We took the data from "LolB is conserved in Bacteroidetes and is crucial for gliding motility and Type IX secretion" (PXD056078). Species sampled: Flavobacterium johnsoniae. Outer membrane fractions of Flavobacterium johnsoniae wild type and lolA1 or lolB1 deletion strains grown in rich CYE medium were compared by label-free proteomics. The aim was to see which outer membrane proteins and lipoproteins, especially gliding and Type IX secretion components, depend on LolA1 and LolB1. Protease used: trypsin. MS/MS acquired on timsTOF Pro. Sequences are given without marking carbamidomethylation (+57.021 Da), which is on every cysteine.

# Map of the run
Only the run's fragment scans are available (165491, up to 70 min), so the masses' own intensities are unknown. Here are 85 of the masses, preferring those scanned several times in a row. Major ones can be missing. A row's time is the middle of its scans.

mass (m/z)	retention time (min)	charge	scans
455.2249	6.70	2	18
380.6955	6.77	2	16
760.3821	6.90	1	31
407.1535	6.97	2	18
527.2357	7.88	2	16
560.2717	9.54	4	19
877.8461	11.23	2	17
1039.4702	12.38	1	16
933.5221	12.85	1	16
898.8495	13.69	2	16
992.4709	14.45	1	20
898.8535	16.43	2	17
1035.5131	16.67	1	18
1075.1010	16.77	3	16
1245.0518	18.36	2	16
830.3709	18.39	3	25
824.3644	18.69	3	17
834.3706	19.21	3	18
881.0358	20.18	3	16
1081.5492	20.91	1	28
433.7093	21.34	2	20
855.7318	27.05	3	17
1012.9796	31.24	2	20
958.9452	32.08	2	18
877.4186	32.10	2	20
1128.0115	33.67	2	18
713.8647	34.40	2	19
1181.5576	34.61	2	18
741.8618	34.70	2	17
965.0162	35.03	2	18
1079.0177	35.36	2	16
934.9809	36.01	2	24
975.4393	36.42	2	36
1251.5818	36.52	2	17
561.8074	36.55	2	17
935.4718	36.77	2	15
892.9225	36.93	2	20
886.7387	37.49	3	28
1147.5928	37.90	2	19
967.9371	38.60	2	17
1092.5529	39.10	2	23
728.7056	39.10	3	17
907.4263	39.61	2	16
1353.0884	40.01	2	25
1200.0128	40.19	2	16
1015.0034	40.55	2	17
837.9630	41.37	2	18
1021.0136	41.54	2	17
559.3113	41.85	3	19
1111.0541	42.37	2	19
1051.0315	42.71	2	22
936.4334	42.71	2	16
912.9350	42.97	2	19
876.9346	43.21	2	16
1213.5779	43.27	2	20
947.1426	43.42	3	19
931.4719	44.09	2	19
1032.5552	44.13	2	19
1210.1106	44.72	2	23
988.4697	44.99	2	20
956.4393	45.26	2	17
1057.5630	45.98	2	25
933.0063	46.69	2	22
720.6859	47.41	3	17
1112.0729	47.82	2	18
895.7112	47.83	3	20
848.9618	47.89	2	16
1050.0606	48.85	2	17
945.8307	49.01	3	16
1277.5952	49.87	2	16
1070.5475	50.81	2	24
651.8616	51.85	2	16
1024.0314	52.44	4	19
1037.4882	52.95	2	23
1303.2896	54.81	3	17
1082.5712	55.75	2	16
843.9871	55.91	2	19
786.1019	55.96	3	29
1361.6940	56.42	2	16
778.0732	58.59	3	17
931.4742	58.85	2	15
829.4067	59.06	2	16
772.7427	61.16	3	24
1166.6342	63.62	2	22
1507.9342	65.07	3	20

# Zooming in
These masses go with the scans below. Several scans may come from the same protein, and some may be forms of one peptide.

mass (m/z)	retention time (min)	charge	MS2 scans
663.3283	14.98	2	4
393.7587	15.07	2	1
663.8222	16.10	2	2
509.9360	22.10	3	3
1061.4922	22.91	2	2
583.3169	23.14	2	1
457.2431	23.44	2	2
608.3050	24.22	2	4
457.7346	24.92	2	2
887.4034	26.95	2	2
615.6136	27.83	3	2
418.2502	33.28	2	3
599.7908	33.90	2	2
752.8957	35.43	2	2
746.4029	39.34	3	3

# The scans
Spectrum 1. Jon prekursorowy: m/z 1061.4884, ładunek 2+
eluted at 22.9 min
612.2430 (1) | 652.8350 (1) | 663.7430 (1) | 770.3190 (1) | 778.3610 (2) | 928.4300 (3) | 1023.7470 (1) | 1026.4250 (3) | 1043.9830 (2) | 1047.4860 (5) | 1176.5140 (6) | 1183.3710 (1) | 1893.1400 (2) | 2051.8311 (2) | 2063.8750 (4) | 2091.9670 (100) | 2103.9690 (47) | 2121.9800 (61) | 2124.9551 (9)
Explained peaks: none
Sequence: unidentified

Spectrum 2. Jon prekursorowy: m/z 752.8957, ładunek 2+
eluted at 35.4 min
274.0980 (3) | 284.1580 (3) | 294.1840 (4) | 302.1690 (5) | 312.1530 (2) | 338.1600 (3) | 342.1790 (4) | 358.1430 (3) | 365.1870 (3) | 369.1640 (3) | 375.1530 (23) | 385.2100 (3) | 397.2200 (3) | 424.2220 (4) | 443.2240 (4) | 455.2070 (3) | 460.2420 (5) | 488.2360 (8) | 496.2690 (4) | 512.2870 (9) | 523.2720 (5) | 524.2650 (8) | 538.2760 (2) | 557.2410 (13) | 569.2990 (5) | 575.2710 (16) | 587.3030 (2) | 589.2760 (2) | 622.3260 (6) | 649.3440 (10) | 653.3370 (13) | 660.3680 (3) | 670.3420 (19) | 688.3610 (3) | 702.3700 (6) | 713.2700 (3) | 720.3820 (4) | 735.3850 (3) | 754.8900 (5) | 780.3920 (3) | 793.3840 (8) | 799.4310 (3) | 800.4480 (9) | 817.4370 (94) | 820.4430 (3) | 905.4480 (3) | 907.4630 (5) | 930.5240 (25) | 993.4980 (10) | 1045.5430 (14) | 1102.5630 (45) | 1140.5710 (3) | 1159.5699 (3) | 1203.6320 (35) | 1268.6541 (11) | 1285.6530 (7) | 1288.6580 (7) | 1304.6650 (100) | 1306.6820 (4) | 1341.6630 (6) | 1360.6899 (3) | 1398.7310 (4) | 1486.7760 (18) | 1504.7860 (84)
Explained peaks:
284.1580  b3-H2O
294.1840  y2
302.1690  b3
375.1530  int TTGD
385.2100  b4-H2O
460.2420  b5
512.2870  y4
523.2720  y9 2+
524.2650  int PAHFA
575.2710  b6
649.3440  y5
670.3420  b7-H2O
688.3610  b7
702.3700  y13 2+
720.3820  y6
817.4370  y7
930.5240  y8
993.4980  b10
1045.5430  y9
1102.5630  y10
1140.5710  b11
1203.6320  y11
1304.6650  y12
1504.7860  prec
Sequence: TVTTGDIPAHFAFK (confident)
Source protein: DNA-binding beta-propeller fold protein YncE (SAMN05444388_10112, A0A1M5FMB6)

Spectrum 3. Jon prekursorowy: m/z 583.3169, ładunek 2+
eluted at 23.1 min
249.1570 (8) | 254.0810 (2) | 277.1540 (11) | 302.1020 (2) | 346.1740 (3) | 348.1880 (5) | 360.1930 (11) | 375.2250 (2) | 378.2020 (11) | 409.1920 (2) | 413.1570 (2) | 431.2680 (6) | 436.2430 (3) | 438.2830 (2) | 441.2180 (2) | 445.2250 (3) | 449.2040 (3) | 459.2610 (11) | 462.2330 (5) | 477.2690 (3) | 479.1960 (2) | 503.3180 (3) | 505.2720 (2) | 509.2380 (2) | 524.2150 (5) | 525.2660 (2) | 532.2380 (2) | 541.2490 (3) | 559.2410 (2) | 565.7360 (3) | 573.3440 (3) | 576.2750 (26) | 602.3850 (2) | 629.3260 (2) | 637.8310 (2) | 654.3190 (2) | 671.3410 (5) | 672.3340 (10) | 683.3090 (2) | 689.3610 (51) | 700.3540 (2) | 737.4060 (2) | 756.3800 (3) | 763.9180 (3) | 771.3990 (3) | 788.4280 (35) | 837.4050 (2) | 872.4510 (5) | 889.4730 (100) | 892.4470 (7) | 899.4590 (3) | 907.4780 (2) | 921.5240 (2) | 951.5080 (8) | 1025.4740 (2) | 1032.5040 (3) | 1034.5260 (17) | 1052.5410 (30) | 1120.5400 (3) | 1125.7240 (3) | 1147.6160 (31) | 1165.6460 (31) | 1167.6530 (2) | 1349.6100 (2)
Explained peaks:
249.1570  a2
277.1540  b2
348.1880  y3
360.1930  b3-H2O
378.2020  b3
436.2430  y8-H2O 2+
459.2610  b4-H2O
462.2330  y4
477.2690  b4
559.2410  y5-NH3
576.2750  y5
671.3410  y6-H2O
672.3340  y6-NH3
689.3610  y6
771.3990  y7-NH3
788.4280  y7
872.4510  y8-NH3
889.4730  y8
1034.5260  y9-H2O
1052.5410  y9
Sequence: LYTVINNSNK (confident)
Source protein: DNA-binding beta-propeller fold protein YncE (SAMN05444388_10112, A0A1M5FMB6)

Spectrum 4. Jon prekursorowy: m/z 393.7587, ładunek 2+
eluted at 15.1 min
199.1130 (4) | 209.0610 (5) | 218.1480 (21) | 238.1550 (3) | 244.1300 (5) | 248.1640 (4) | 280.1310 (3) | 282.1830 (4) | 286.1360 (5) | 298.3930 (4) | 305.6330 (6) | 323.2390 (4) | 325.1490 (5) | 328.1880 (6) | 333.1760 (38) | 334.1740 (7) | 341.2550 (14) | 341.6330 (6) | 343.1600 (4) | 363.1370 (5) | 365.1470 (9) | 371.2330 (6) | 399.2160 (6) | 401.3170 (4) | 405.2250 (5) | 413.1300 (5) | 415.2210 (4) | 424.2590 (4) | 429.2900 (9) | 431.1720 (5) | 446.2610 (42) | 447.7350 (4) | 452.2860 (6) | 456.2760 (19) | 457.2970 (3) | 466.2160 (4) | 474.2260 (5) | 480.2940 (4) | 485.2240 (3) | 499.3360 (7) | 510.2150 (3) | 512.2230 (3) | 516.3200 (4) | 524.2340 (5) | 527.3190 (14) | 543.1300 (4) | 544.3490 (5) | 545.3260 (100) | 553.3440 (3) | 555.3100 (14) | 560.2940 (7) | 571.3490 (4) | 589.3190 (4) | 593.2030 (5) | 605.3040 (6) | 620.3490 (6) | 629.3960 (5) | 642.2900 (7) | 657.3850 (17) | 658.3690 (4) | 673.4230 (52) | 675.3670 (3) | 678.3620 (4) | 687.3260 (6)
Explained peaks:
218.1480  y2
323.2390  b3-H2O
328.1880  int VID
333.1760  y3
341.2550  b3
446.2610  y4
527.3190  y5-H2O
545.3260  y5
673.4230  y6
Sequence: LKVIDAK (probable)
Source protein: DNA-binding beta-propeller fold protein YncE (SAMN05444388_10112, A0A1M5FMB6)

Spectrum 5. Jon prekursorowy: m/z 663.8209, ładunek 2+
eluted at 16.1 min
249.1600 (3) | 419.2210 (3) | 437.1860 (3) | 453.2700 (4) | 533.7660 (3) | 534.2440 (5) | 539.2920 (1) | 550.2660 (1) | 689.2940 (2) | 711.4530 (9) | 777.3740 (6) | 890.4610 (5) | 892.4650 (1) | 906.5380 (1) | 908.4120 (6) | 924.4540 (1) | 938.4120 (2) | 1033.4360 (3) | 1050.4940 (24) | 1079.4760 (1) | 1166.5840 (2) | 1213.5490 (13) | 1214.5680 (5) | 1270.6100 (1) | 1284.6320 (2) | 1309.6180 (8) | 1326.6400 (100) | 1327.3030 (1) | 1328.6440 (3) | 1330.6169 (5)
Explained peaks:
249.1600  a2
419.2210  y4
437.1860  b3
534.2440  y5
550.2660  b4
777.3740  y7
890.4610  y8
908.4120  b7
1050.4940  y9
1079.4760  b9
1213.5490  y10
Sequence: LYCIDKN[+0.9840]GNTK (confident)
Source protein: DNA-binding beta-propeller fold protein YncE (SAMN05444388_10112, A0A1M5FMB6)

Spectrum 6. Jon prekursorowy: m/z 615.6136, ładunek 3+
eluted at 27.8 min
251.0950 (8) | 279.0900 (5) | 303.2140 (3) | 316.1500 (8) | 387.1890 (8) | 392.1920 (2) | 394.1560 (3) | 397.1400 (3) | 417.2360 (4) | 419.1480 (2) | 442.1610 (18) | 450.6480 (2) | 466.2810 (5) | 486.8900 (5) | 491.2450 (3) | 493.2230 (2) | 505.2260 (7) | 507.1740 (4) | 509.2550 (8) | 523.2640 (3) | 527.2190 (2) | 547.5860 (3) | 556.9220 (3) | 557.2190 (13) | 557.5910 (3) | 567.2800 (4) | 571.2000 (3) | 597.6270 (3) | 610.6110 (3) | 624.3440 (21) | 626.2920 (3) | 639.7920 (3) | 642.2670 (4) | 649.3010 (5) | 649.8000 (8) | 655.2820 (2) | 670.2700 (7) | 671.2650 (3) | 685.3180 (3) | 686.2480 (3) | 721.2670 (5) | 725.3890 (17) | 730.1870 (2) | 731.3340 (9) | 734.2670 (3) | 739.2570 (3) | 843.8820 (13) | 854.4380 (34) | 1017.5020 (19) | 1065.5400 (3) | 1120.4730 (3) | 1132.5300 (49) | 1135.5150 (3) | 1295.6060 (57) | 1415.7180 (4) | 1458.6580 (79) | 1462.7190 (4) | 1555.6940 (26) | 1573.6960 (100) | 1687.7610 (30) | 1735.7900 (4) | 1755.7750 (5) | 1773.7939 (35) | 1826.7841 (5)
Explained peaks:
303.2140  y2
316.1500  int SLD
387.1890  b4
442.1610  int DYY
466.2810  y3
509.2550  y8 2+
624.3440  y5
639.7920  y10-NH3 2+
725.3890  y6
843.8820  y13 2+
854.4380  y7
1017.5020  y8
1132.5300  y9
1295.6060  y10
1458.6580  y11
1555.6940  y12-H2O
1573.6960  y12
1755.7750  y14-H2O
1773.7939  y14
Sequence: ASLDYYDYETGTYKR (confident)
Source protein: DNA-binding beta-propeller fold protein YncE (SAMN05444388_10112, A0A1M5FMB6)

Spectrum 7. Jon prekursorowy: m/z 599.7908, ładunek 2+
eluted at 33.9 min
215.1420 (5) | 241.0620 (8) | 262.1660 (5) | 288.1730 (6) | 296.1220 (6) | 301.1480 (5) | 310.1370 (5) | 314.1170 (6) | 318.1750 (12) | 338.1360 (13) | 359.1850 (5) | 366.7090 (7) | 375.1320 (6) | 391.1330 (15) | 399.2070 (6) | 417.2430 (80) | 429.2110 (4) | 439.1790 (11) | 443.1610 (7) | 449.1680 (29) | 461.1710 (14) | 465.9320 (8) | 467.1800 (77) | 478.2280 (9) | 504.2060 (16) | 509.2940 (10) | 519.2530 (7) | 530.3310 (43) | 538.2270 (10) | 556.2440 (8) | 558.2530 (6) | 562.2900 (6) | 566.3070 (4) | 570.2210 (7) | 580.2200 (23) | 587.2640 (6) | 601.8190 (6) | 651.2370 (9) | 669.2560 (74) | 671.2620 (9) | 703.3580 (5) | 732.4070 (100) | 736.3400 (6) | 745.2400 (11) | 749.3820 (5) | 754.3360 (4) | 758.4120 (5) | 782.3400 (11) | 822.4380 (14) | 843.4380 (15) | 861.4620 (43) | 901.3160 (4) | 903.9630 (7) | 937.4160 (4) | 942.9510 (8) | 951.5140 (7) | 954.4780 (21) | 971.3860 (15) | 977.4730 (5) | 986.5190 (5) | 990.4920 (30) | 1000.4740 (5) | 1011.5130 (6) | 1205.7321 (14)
Explained peaks:
301.1480  y3-NH3
310.1370  a3
318.1750  y3
338.1360  b3
366.7090  y7 2+
417.2430  y4
449.1680  b4-H2O
461.1710  int EEMA
467.1800  b4
530.3310  y5
651.2370  b6-H2O
669.2560  b6
732.4070  y7
782.3400  b7
843.4380  y8-H2O
861.4620  y8
990.4920  y9
Sequence: [-17.0265]-QPEEMAIVGNK (confident)
Source protein: DNA-binding beta-propeller fold protein YncE (SAMN05444388_10112, A0A1M5FMB6)

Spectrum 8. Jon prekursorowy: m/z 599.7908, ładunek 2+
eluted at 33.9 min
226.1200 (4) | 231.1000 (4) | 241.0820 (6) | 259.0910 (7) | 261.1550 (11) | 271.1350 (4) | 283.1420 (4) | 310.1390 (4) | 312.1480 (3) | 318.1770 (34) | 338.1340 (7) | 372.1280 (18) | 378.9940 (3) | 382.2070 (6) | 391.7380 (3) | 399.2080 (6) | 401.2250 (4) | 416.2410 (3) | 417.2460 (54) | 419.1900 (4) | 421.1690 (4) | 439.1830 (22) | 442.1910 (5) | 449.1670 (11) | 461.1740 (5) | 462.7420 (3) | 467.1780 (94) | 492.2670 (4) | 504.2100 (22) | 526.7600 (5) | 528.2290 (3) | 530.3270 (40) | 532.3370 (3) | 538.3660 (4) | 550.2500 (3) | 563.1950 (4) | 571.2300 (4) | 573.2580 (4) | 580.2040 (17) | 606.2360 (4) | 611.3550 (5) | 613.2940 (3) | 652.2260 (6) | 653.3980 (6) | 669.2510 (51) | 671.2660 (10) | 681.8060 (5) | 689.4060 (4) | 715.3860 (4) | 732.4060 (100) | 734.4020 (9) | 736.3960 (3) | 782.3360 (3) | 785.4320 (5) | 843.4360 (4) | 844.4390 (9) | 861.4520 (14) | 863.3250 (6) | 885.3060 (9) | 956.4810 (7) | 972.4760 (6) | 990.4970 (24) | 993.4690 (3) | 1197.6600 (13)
Same precursor as scan 7 and at about the same time. Recurring here: scan 7's b6, b7, y3, y4, y5, y7, y8 and y9.
Explained peaks:
241.0820  int EE-H2O
259.0910  int EE
261.1550  y2
310.1390  a3
318.1770  y3
338.1340  b3
417.2460  y4
439.1830  a4
449.1670  b4-H2O
467.1780  b4
530.3270  y5
580.2040  b5-H2O
652.2260  b6-NH3
669.2510  b6
715.3860  y7-NH3
732.4060  y7
782.3360  b7
843.4360  y8-H2O
861.4520  y8
972.4760  y9-H2O
990.4970  y9
Sequence: [-17.0265]-QPEEMAIVGNK (confident)
Source protein: DNA-binding beta-propeller fold protein YncE (SAMN05444388_10112, A0A1M5FMB6)

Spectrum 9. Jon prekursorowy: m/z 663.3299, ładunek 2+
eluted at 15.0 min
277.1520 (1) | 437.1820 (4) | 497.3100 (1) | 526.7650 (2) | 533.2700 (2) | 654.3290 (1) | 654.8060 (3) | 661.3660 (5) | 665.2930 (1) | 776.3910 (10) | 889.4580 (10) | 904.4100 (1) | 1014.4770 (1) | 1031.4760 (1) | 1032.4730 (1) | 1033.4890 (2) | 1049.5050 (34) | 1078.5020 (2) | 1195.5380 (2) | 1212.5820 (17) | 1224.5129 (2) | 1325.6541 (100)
Relative to scan 5, this peptide measures about 0.98 Da lighter. Recurring here: scan 5's b3. Moved by the same mass: that scan's b9 to 1078.5020, y5 to 533.2700, y7 to 776.3910, y9 to 1049.5050, y10 to 1212.5820.
Explained peaks:
277.1520  b2
437.1820  b3
533.2700  y5
654.3290  prec-H2O 2+
654.8060  prec-NH3 2+
661.3660  y6
665.2930  b5
776.3910  y7
889.4580  y8
1031.4760  y9-H2O
1032.4730  y9-NH3
1049.5050  y9
1078.5020  b9
1195.5380  y10-NH3
1212.5820  y10
1325.6541  prec
Sequence: LYCIDKNGNTK (confident)
Source protein: DNA-binding beta-propeller fold protein YncE (SAMN05444388_10112, A0A1M5FMB6)

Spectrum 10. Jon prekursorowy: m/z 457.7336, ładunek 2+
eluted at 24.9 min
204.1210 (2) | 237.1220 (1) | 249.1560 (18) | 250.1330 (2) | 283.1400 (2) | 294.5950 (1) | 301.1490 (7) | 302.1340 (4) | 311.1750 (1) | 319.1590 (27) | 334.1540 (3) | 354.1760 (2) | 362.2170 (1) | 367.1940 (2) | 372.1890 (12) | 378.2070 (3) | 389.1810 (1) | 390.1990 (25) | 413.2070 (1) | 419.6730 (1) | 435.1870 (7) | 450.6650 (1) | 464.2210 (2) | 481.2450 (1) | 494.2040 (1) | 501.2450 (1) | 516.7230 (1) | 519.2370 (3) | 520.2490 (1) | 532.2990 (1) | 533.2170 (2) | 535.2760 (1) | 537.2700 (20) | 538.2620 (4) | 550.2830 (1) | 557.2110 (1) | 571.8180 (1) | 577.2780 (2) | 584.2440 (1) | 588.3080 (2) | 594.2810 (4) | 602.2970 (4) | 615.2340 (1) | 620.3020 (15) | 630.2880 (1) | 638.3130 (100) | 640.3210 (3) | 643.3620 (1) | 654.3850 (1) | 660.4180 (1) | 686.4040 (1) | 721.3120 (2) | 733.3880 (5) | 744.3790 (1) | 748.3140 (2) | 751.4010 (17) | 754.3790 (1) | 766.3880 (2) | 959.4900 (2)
Explained peaks:
249.1560  a2
301.1490  y3-H2O
302.1340  y3-NH3
319.1590  y3
367.1940  y7-H2O 2+
372.1890  y4-H2O
378.2070  b3
390.1990  y4
435.1870  int TFAN[+0.9840]
520.2490  y5-NH3
537.2700  y5
620.3020  y6-H2O
638.3130  y6
733.3880  y7-H2O
751.4010  y7
Sequence: YITFAN[+0.9840]GK (probable)
Source protein: DNA-binding beta-propeller fold protein YncE (SAMN05444388_10112, A0A1M5FMB6)

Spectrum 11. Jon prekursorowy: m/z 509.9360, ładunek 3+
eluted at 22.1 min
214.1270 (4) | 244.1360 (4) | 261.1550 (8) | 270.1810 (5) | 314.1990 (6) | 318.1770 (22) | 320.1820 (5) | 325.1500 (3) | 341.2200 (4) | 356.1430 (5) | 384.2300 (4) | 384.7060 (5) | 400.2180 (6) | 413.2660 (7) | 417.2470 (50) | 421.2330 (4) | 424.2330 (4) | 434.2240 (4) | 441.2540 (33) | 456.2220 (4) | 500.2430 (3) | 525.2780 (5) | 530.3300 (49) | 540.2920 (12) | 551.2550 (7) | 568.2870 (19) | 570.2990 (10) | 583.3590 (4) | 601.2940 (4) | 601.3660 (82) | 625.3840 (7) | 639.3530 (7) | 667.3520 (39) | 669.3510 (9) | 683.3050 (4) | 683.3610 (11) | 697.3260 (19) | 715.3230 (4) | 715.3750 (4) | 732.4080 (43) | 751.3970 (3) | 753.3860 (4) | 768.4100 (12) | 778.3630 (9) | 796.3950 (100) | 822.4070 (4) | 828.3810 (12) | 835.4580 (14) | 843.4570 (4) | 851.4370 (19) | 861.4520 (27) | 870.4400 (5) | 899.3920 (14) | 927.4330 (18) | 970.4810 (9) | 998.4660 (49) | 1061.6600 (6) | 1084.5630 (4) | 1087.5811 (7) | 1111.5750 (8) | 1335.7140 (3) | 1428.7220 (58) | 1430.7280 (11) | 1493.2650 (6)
Against scan 7, the neutral mass is about 329.22 Da heavier. The peaks in common include scan 7's y3, y4, y5, y7 and y8. Moved by the same mass: that scan's b3 to 667.3520 (b6 here), b4 to 796.3950 (b7 here), b6 to 998.4660 (b9 here).
Explained peaks:
261.1550  y2
270.1810  int IVG
318.1770  y3
341.2200  int AIVG
356.1430  int PEE
400.2180  y4-NH3
417.2470  y4
424.2330  b4-NH3
441.2540  b4
530.3300  y5
601.3660  y6
639.3530  a6
667.3520  b6
715.3750  y7-NH3
732.4080  y7
796.3950  b7
861.4520  y8
927.4330  b8
970.4810  a9
998.4660  b9
1428.7220  y13
Sequence: VGRQPEEMAIVGNK (confident)
Source protein: DNA-binding beta-propeller fold protein YncE (SAMN05444388_10112, A0A1M5FMB6)

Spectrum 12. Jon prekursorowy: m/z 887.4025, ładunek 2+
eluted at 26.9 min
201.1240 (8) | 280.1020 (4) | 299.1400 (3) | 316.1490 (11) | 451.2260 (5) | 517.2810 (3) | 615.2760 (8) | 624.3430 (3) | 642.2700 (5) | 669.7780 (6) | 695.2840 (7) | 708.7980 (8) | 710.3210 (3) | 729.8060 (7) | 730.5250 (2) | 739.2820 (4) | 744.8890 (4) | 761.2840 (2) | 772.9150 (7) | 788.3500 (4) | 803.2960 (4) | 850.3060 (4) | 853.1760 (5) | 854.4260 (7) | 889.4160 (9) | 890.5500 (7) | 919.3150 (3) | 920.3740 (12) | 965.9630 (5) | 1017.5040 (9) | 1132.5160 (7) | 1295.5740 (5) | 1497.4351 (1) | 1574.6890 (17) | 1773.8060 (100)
Compared with scan 6, this peptide measures about 71.03 Da lighter. The peaks in common include scan 6's y5, y7, y8 and y9.
Explained peaks:
201.1240  b2
316.1490  b3
624.3430  y5
642.2700  b5
739.2820  b6-H2O
854.4260  y7
920.3740  b7
1017.5040  y8
1132.5160  y9
1295.5740  y10
Sequence: SLDYYDYETGTYKR (confident)
Source protein: DNA-binding beta-propeller fold protein YncE (SAMN05444388_10112, A0A1M5FMB6)

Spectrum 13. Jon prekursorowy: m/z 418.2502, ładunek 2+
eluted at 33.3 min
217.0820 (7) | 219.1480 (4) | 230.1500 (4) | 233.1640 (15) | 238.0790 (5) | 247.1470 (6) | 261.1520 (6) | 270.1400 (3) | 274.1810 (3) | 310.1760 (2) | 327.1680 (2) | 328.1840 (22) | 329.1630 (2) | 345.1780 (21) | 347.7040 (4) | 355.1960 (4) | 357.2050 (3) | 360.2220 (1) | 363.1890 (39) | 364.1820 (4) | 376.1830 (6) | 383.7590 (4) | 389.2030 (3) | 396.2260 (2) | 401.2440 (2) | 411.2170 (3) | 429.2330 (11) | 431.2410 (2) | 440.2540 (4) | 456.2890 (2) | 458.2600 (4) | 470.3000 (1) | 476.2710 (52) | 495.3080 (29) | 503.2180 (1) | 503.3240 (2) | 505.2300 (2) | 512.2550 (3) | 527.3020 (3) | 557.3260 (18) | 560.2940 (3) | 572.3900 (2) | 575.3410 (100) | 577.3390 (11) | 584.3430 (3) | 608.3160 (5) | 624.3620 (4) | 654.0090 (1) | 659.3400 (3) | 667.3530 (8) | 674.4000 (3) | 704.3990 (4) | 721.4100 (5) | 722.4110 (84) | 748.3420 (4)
Explained peaks:
217.0820  int DT
219.1480  int FV-CO
230.1500  y2-H2O
233.1640  a2
247.1470  int FV
345.1780  y3-H2O
363.1890  y3
429.2330  int VIDT
458.2600  y4-H2O
476.2710  y4
557.3260  y5-H2O
575.3410  y5
704.3990  y6-H2O
722.4110  y6
Sequence: LFVIDTK (probable)
Source protein: DNA-binding beta-propeller fold protein YncE (SAMN05444388_10112, A0A1M5FMB6)

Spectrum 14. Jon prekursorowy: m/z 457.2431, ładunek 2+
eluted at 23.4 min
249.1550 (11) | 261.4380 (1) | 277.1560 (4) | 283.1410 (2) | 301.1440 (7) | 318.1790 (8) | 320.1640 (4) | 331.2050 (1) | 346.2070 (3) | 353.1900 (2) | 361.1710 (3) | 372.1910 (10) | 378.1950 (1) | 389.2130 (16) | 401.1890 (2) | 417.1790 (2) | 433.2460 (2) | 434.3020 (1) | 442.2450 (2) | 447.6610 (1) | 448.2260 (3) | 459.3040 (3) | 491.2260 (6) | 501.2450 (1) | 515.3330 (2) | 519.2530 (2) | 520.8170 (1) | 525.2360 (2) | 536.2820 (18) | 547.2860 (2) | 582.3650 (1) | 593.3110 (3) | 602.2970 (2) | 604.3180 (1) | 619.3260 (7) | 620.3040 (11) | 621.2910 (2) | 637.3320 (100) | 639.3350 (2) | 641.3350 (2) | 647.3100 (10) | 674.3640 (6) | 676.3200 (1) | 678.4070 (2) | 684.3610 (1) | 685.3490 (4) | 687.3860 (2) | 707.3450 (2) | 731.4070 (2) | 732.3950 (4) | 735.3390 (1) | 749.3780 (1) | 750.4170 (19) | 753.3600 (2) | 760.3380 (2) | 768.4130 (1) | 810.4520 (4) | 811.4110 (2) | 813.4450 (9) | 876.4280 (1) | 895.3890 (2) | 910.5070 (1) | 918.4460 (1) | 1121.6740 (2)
Relative to scan 10, the neutral mass is about 0.98 Da lighter. Shifted by that mass: scan 10's y3 to 318.1790, y4 to 389.2130, y5 to 536.2820, y6 to 637.3320, y7 to 750.4170.
Explained peaks:
249.1550  a2
277.1560  b2
318.1790  y3
320.1640  int TFA
372.1910  y4-NH3
378.1950  b3
389.2130  y4
433.2460  int ITFA
519.2530  y5-NH3
536.2820  y5
619.3260  y6-H2O
620.3040  y6-NH3
637.3320  y6
732.3950  y7-H2O
750.4170  y7
Sequence: YITFANGK (confident)
Source protein: DNA-binding beta-propeller fold protein YncE (SAMN05444388_10112, A0A1M5FMB6)

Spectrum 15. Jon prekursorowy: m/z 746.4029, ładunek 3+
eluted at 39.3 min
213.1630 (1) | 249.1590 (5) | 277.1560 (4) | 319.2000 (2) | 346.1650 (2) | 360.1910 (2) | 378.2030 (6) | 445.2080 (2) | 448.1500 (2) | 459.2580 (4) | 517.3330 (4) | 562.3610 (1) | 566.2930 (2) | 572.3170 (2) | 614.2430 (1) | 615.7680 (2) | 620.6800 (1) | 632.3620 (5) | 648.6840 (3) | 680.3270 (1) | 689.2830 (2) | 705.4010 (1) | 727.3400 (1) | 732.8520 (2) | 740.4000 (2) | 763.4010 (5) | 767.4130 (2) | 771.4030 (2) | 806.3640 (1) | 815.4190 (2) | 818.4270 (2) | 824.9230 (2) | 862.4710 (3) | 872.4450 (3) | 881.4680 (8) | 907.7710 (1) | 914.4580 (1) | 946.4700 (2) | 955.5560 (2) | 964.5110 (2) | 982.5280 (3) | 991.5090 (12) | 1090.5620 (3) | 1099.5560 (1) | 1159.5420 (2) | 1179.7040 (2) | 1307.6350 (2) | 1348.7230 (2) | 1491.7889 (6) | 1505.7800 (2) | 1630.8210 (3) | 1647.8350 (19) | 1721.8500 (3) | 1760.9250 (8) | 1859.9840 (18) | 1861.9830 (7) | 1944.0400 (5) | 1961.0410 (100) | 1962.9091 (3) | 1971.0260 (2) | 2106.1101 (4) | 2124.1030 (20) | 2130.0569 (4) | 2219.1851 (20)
Against scan 3, the neutral mass is about 1071.57 Da heavier. Recurring here: that scan's b2 and b3. Moved by the same mass: scan 3's y5 to 1647.8350 (y15 here), y6 to 1760.9250 (y16 here), y7 to 1859.9840 (y17 here), y8 to 1961.0410 (y18 here), y9 to 2124.1030 (y19 here).
Explained peaks:
249.1590  a2
277.1560  b2
319.2000  y3
360.1910  b3-H2O
378.2030  b3
459.2580  b4-H2O
517.3330  y5
632.3620  y6
740.4000  prec-H2O 3+
763.4010  y7
767.4130  y14 2+
815.4190  y15-H2O 2+
818.4270  b7
862.4710  y8
872.4450  y16-NH3 2+
991.5090  y9
1090.5620  y10
1630.8210  y15-NH3
1647.8350  y15
1760.9250  y16
1859.9840  y17
1944.0400  y18-NH3
1961.0410  y18
2106.1101  y19-H2O
2124.1030  y19
Sequence: LYTVINNSNKVEVMDVVTAK (confident)
Source protein: DNA-binding beta-propeller fold protein YncE (SAMN05444388_10112, A0A1M5FMB6)

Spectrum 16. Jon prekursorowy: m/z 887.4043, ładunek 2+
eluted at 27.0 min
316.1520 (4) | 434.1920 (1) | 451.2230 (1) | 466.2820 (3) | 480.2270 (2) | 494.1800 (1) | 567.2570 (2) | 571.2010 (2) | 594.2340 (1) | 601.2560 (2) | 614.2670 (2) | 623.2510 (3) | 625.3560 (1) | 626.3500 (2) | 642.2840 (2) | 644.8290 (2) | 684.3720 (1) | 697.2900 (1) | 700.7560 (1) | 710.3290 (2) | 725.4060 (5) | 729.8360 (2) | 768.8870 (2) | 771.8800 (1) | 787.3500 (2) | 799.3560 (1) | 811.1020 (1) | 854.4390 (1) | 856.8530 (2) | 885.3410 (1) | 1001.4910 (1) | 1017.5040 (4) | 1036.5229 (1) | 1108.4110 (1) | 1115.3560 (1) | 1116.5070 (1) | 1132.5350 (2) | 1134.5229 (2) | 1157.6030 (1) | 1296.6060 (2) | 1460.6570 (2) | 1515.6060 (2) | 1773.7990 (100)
Same precursor as scan 12 and at about the same time. Shared peaks include that scan's b3, b5, y7, y8 and y9.
Explained peaks:
316.1520  b3
466.2820  y3
642.2840  b5
725.4060  y6
729.8360  y11 2+
787.3500  y12 2+
854.4390  y7
1017.5040  y8
1132.5350  y9
1773.7990  prec
Sequence: SLDYYDYETGTYKR (probable)
Source protein: DNA-binding beta-propeller fold protein YncE (SAMN05444388_10112, A0A1M5FMB6)

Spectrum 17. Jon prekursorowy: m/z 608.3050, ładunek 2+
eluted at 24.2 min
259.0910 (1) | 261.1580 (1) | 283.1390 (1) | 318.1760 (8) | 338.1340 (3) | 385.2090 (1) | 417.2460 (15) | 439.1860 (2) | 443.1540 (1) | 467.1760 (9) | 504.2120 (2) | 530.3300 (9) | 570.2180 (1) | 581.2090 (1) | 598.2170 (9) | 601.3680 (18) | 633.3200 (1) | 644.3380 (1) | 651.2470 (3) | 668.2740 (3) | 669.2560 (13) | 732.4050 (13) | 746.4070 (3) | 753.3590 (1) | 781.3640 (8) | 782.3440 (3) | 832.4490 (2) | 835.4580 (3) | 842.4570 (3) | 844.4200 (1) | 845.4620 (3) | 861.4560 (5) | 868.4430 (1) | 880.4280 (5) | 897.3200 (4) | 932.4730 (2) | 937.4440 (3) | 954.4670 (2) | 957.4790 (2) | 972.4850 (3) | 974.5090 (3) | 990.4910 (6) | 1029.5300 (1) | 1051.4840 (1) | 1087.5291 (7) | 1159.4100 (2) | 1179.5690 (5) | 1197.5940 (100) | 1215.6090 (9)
Against scan 7, the neutral mass is about 17.03 Da heavier. The peaks in common include that scan's y3, y4, y5, y7, y8 and y9.
Explained peaks:
259.0910  int EE
261.1580  y2
318.1760  y3
338.1340  b3-NH3
417.2460  y4
467.1760  b4-NH3
530.3300  y5
598.2170  b5-NH3
601.3680  y6
668.2740  b6-H2O
669.2560  b6-NH3
732.4050  y7
781.3640  b7-H2O
782.3440  b7-NH3
844.4200  y8-NH3
861.4560  y8
880.4280  b8-H2O
937.4440  b9-H2O
972.4850  y9-H2O
990.4910  y9
1051.4840  b10-H2O
1087.5291  y10
1215.6090  prec
Sequence: QPEEMAIVGNK (confident)
Source protein: DNA-binding beta-propeller fold protein YncE (SAMN05444388_10112, A0A1M5FMB6)

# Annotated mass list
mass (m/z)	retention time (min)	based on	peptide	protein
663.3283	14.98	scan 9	LYCIDKNGNTK	DNA-binding beta-propeller fold protein YncE (A0A1M5FMB6)
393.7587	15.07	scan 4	LKVIDAK	DNA-binding beta-propeller fold protein YncE (A0A1M5FMB6)
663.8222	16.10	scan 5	LYCIDKN[+0.9840]GNTK	DNA-binding beta-propeller fold protein YncE (A0A1M5FMB6)
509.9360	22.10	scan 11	VGRQPEEMAIVGNK	DNA-binding beta-propeller fold protein YncE (A0A1M5FMB6)
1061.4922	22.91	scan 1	no label	-
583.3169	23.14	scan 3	LYTVINNSNK	DNA-binding beta-propeller fold protein YncE (A0A1M5FMB6)
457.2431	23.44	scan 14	YITFANGK	DNA-binding beta-propeller fold protein YncE (A0A1M5FMB6)
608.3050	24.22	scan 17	QPEEMAIVGNK	DNA-binding beta-propeller fold protein YncE (A0A1M5FMB6)
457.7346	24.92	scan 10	YITFAN[+0.9840]GK	DNA-binding beta-propeller fold protein YncE (A0A1M5FMB6)
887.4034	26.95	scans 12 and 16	SLDYYDYETGTYKR	DNA-binding beta-propeller fold protein YncE (A0A1M5FMB6)
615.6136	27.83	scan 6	ASLDYYDYETGTYKR	DNA-binding beta-propeller fold protein YncE (A0A1M5FMB6)
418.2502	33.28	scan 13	LFVIDTK	DNA-binding beta-propeller fold protein YncE (A0A1M5FMB6)
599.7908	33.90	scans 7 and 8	[-17.0265]-QPEEMAIVGNK	DNA-binding beta-propeller fold protein YncE (A0A1M5FMB6)
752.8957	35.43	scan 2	TVTTGDIPAHFAFK	DNA-binding beta-propeller fold protein YncE (A0A1M5FMB6)
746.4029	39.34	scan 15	LYTVINNSNKVEVMDVVTAK	DNA-binding beta-propeller fold protein YncE (A0A1M5FMB6)

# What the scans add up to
- Scans 2, 3, 4, 5, 6, 7, 8, 9, 10, 11, 12, 13, 14, 15, 16 and 17: 11 peptides of DNA-binding beta-propeller fold protein YncE (SAMN05444388_10112, A0A1M5FMB6). These scans cover residues 59-73, 101-120, 122-128, 132-139, 176-189, 253-259, 352-362 and 364-377 of its 385 residues.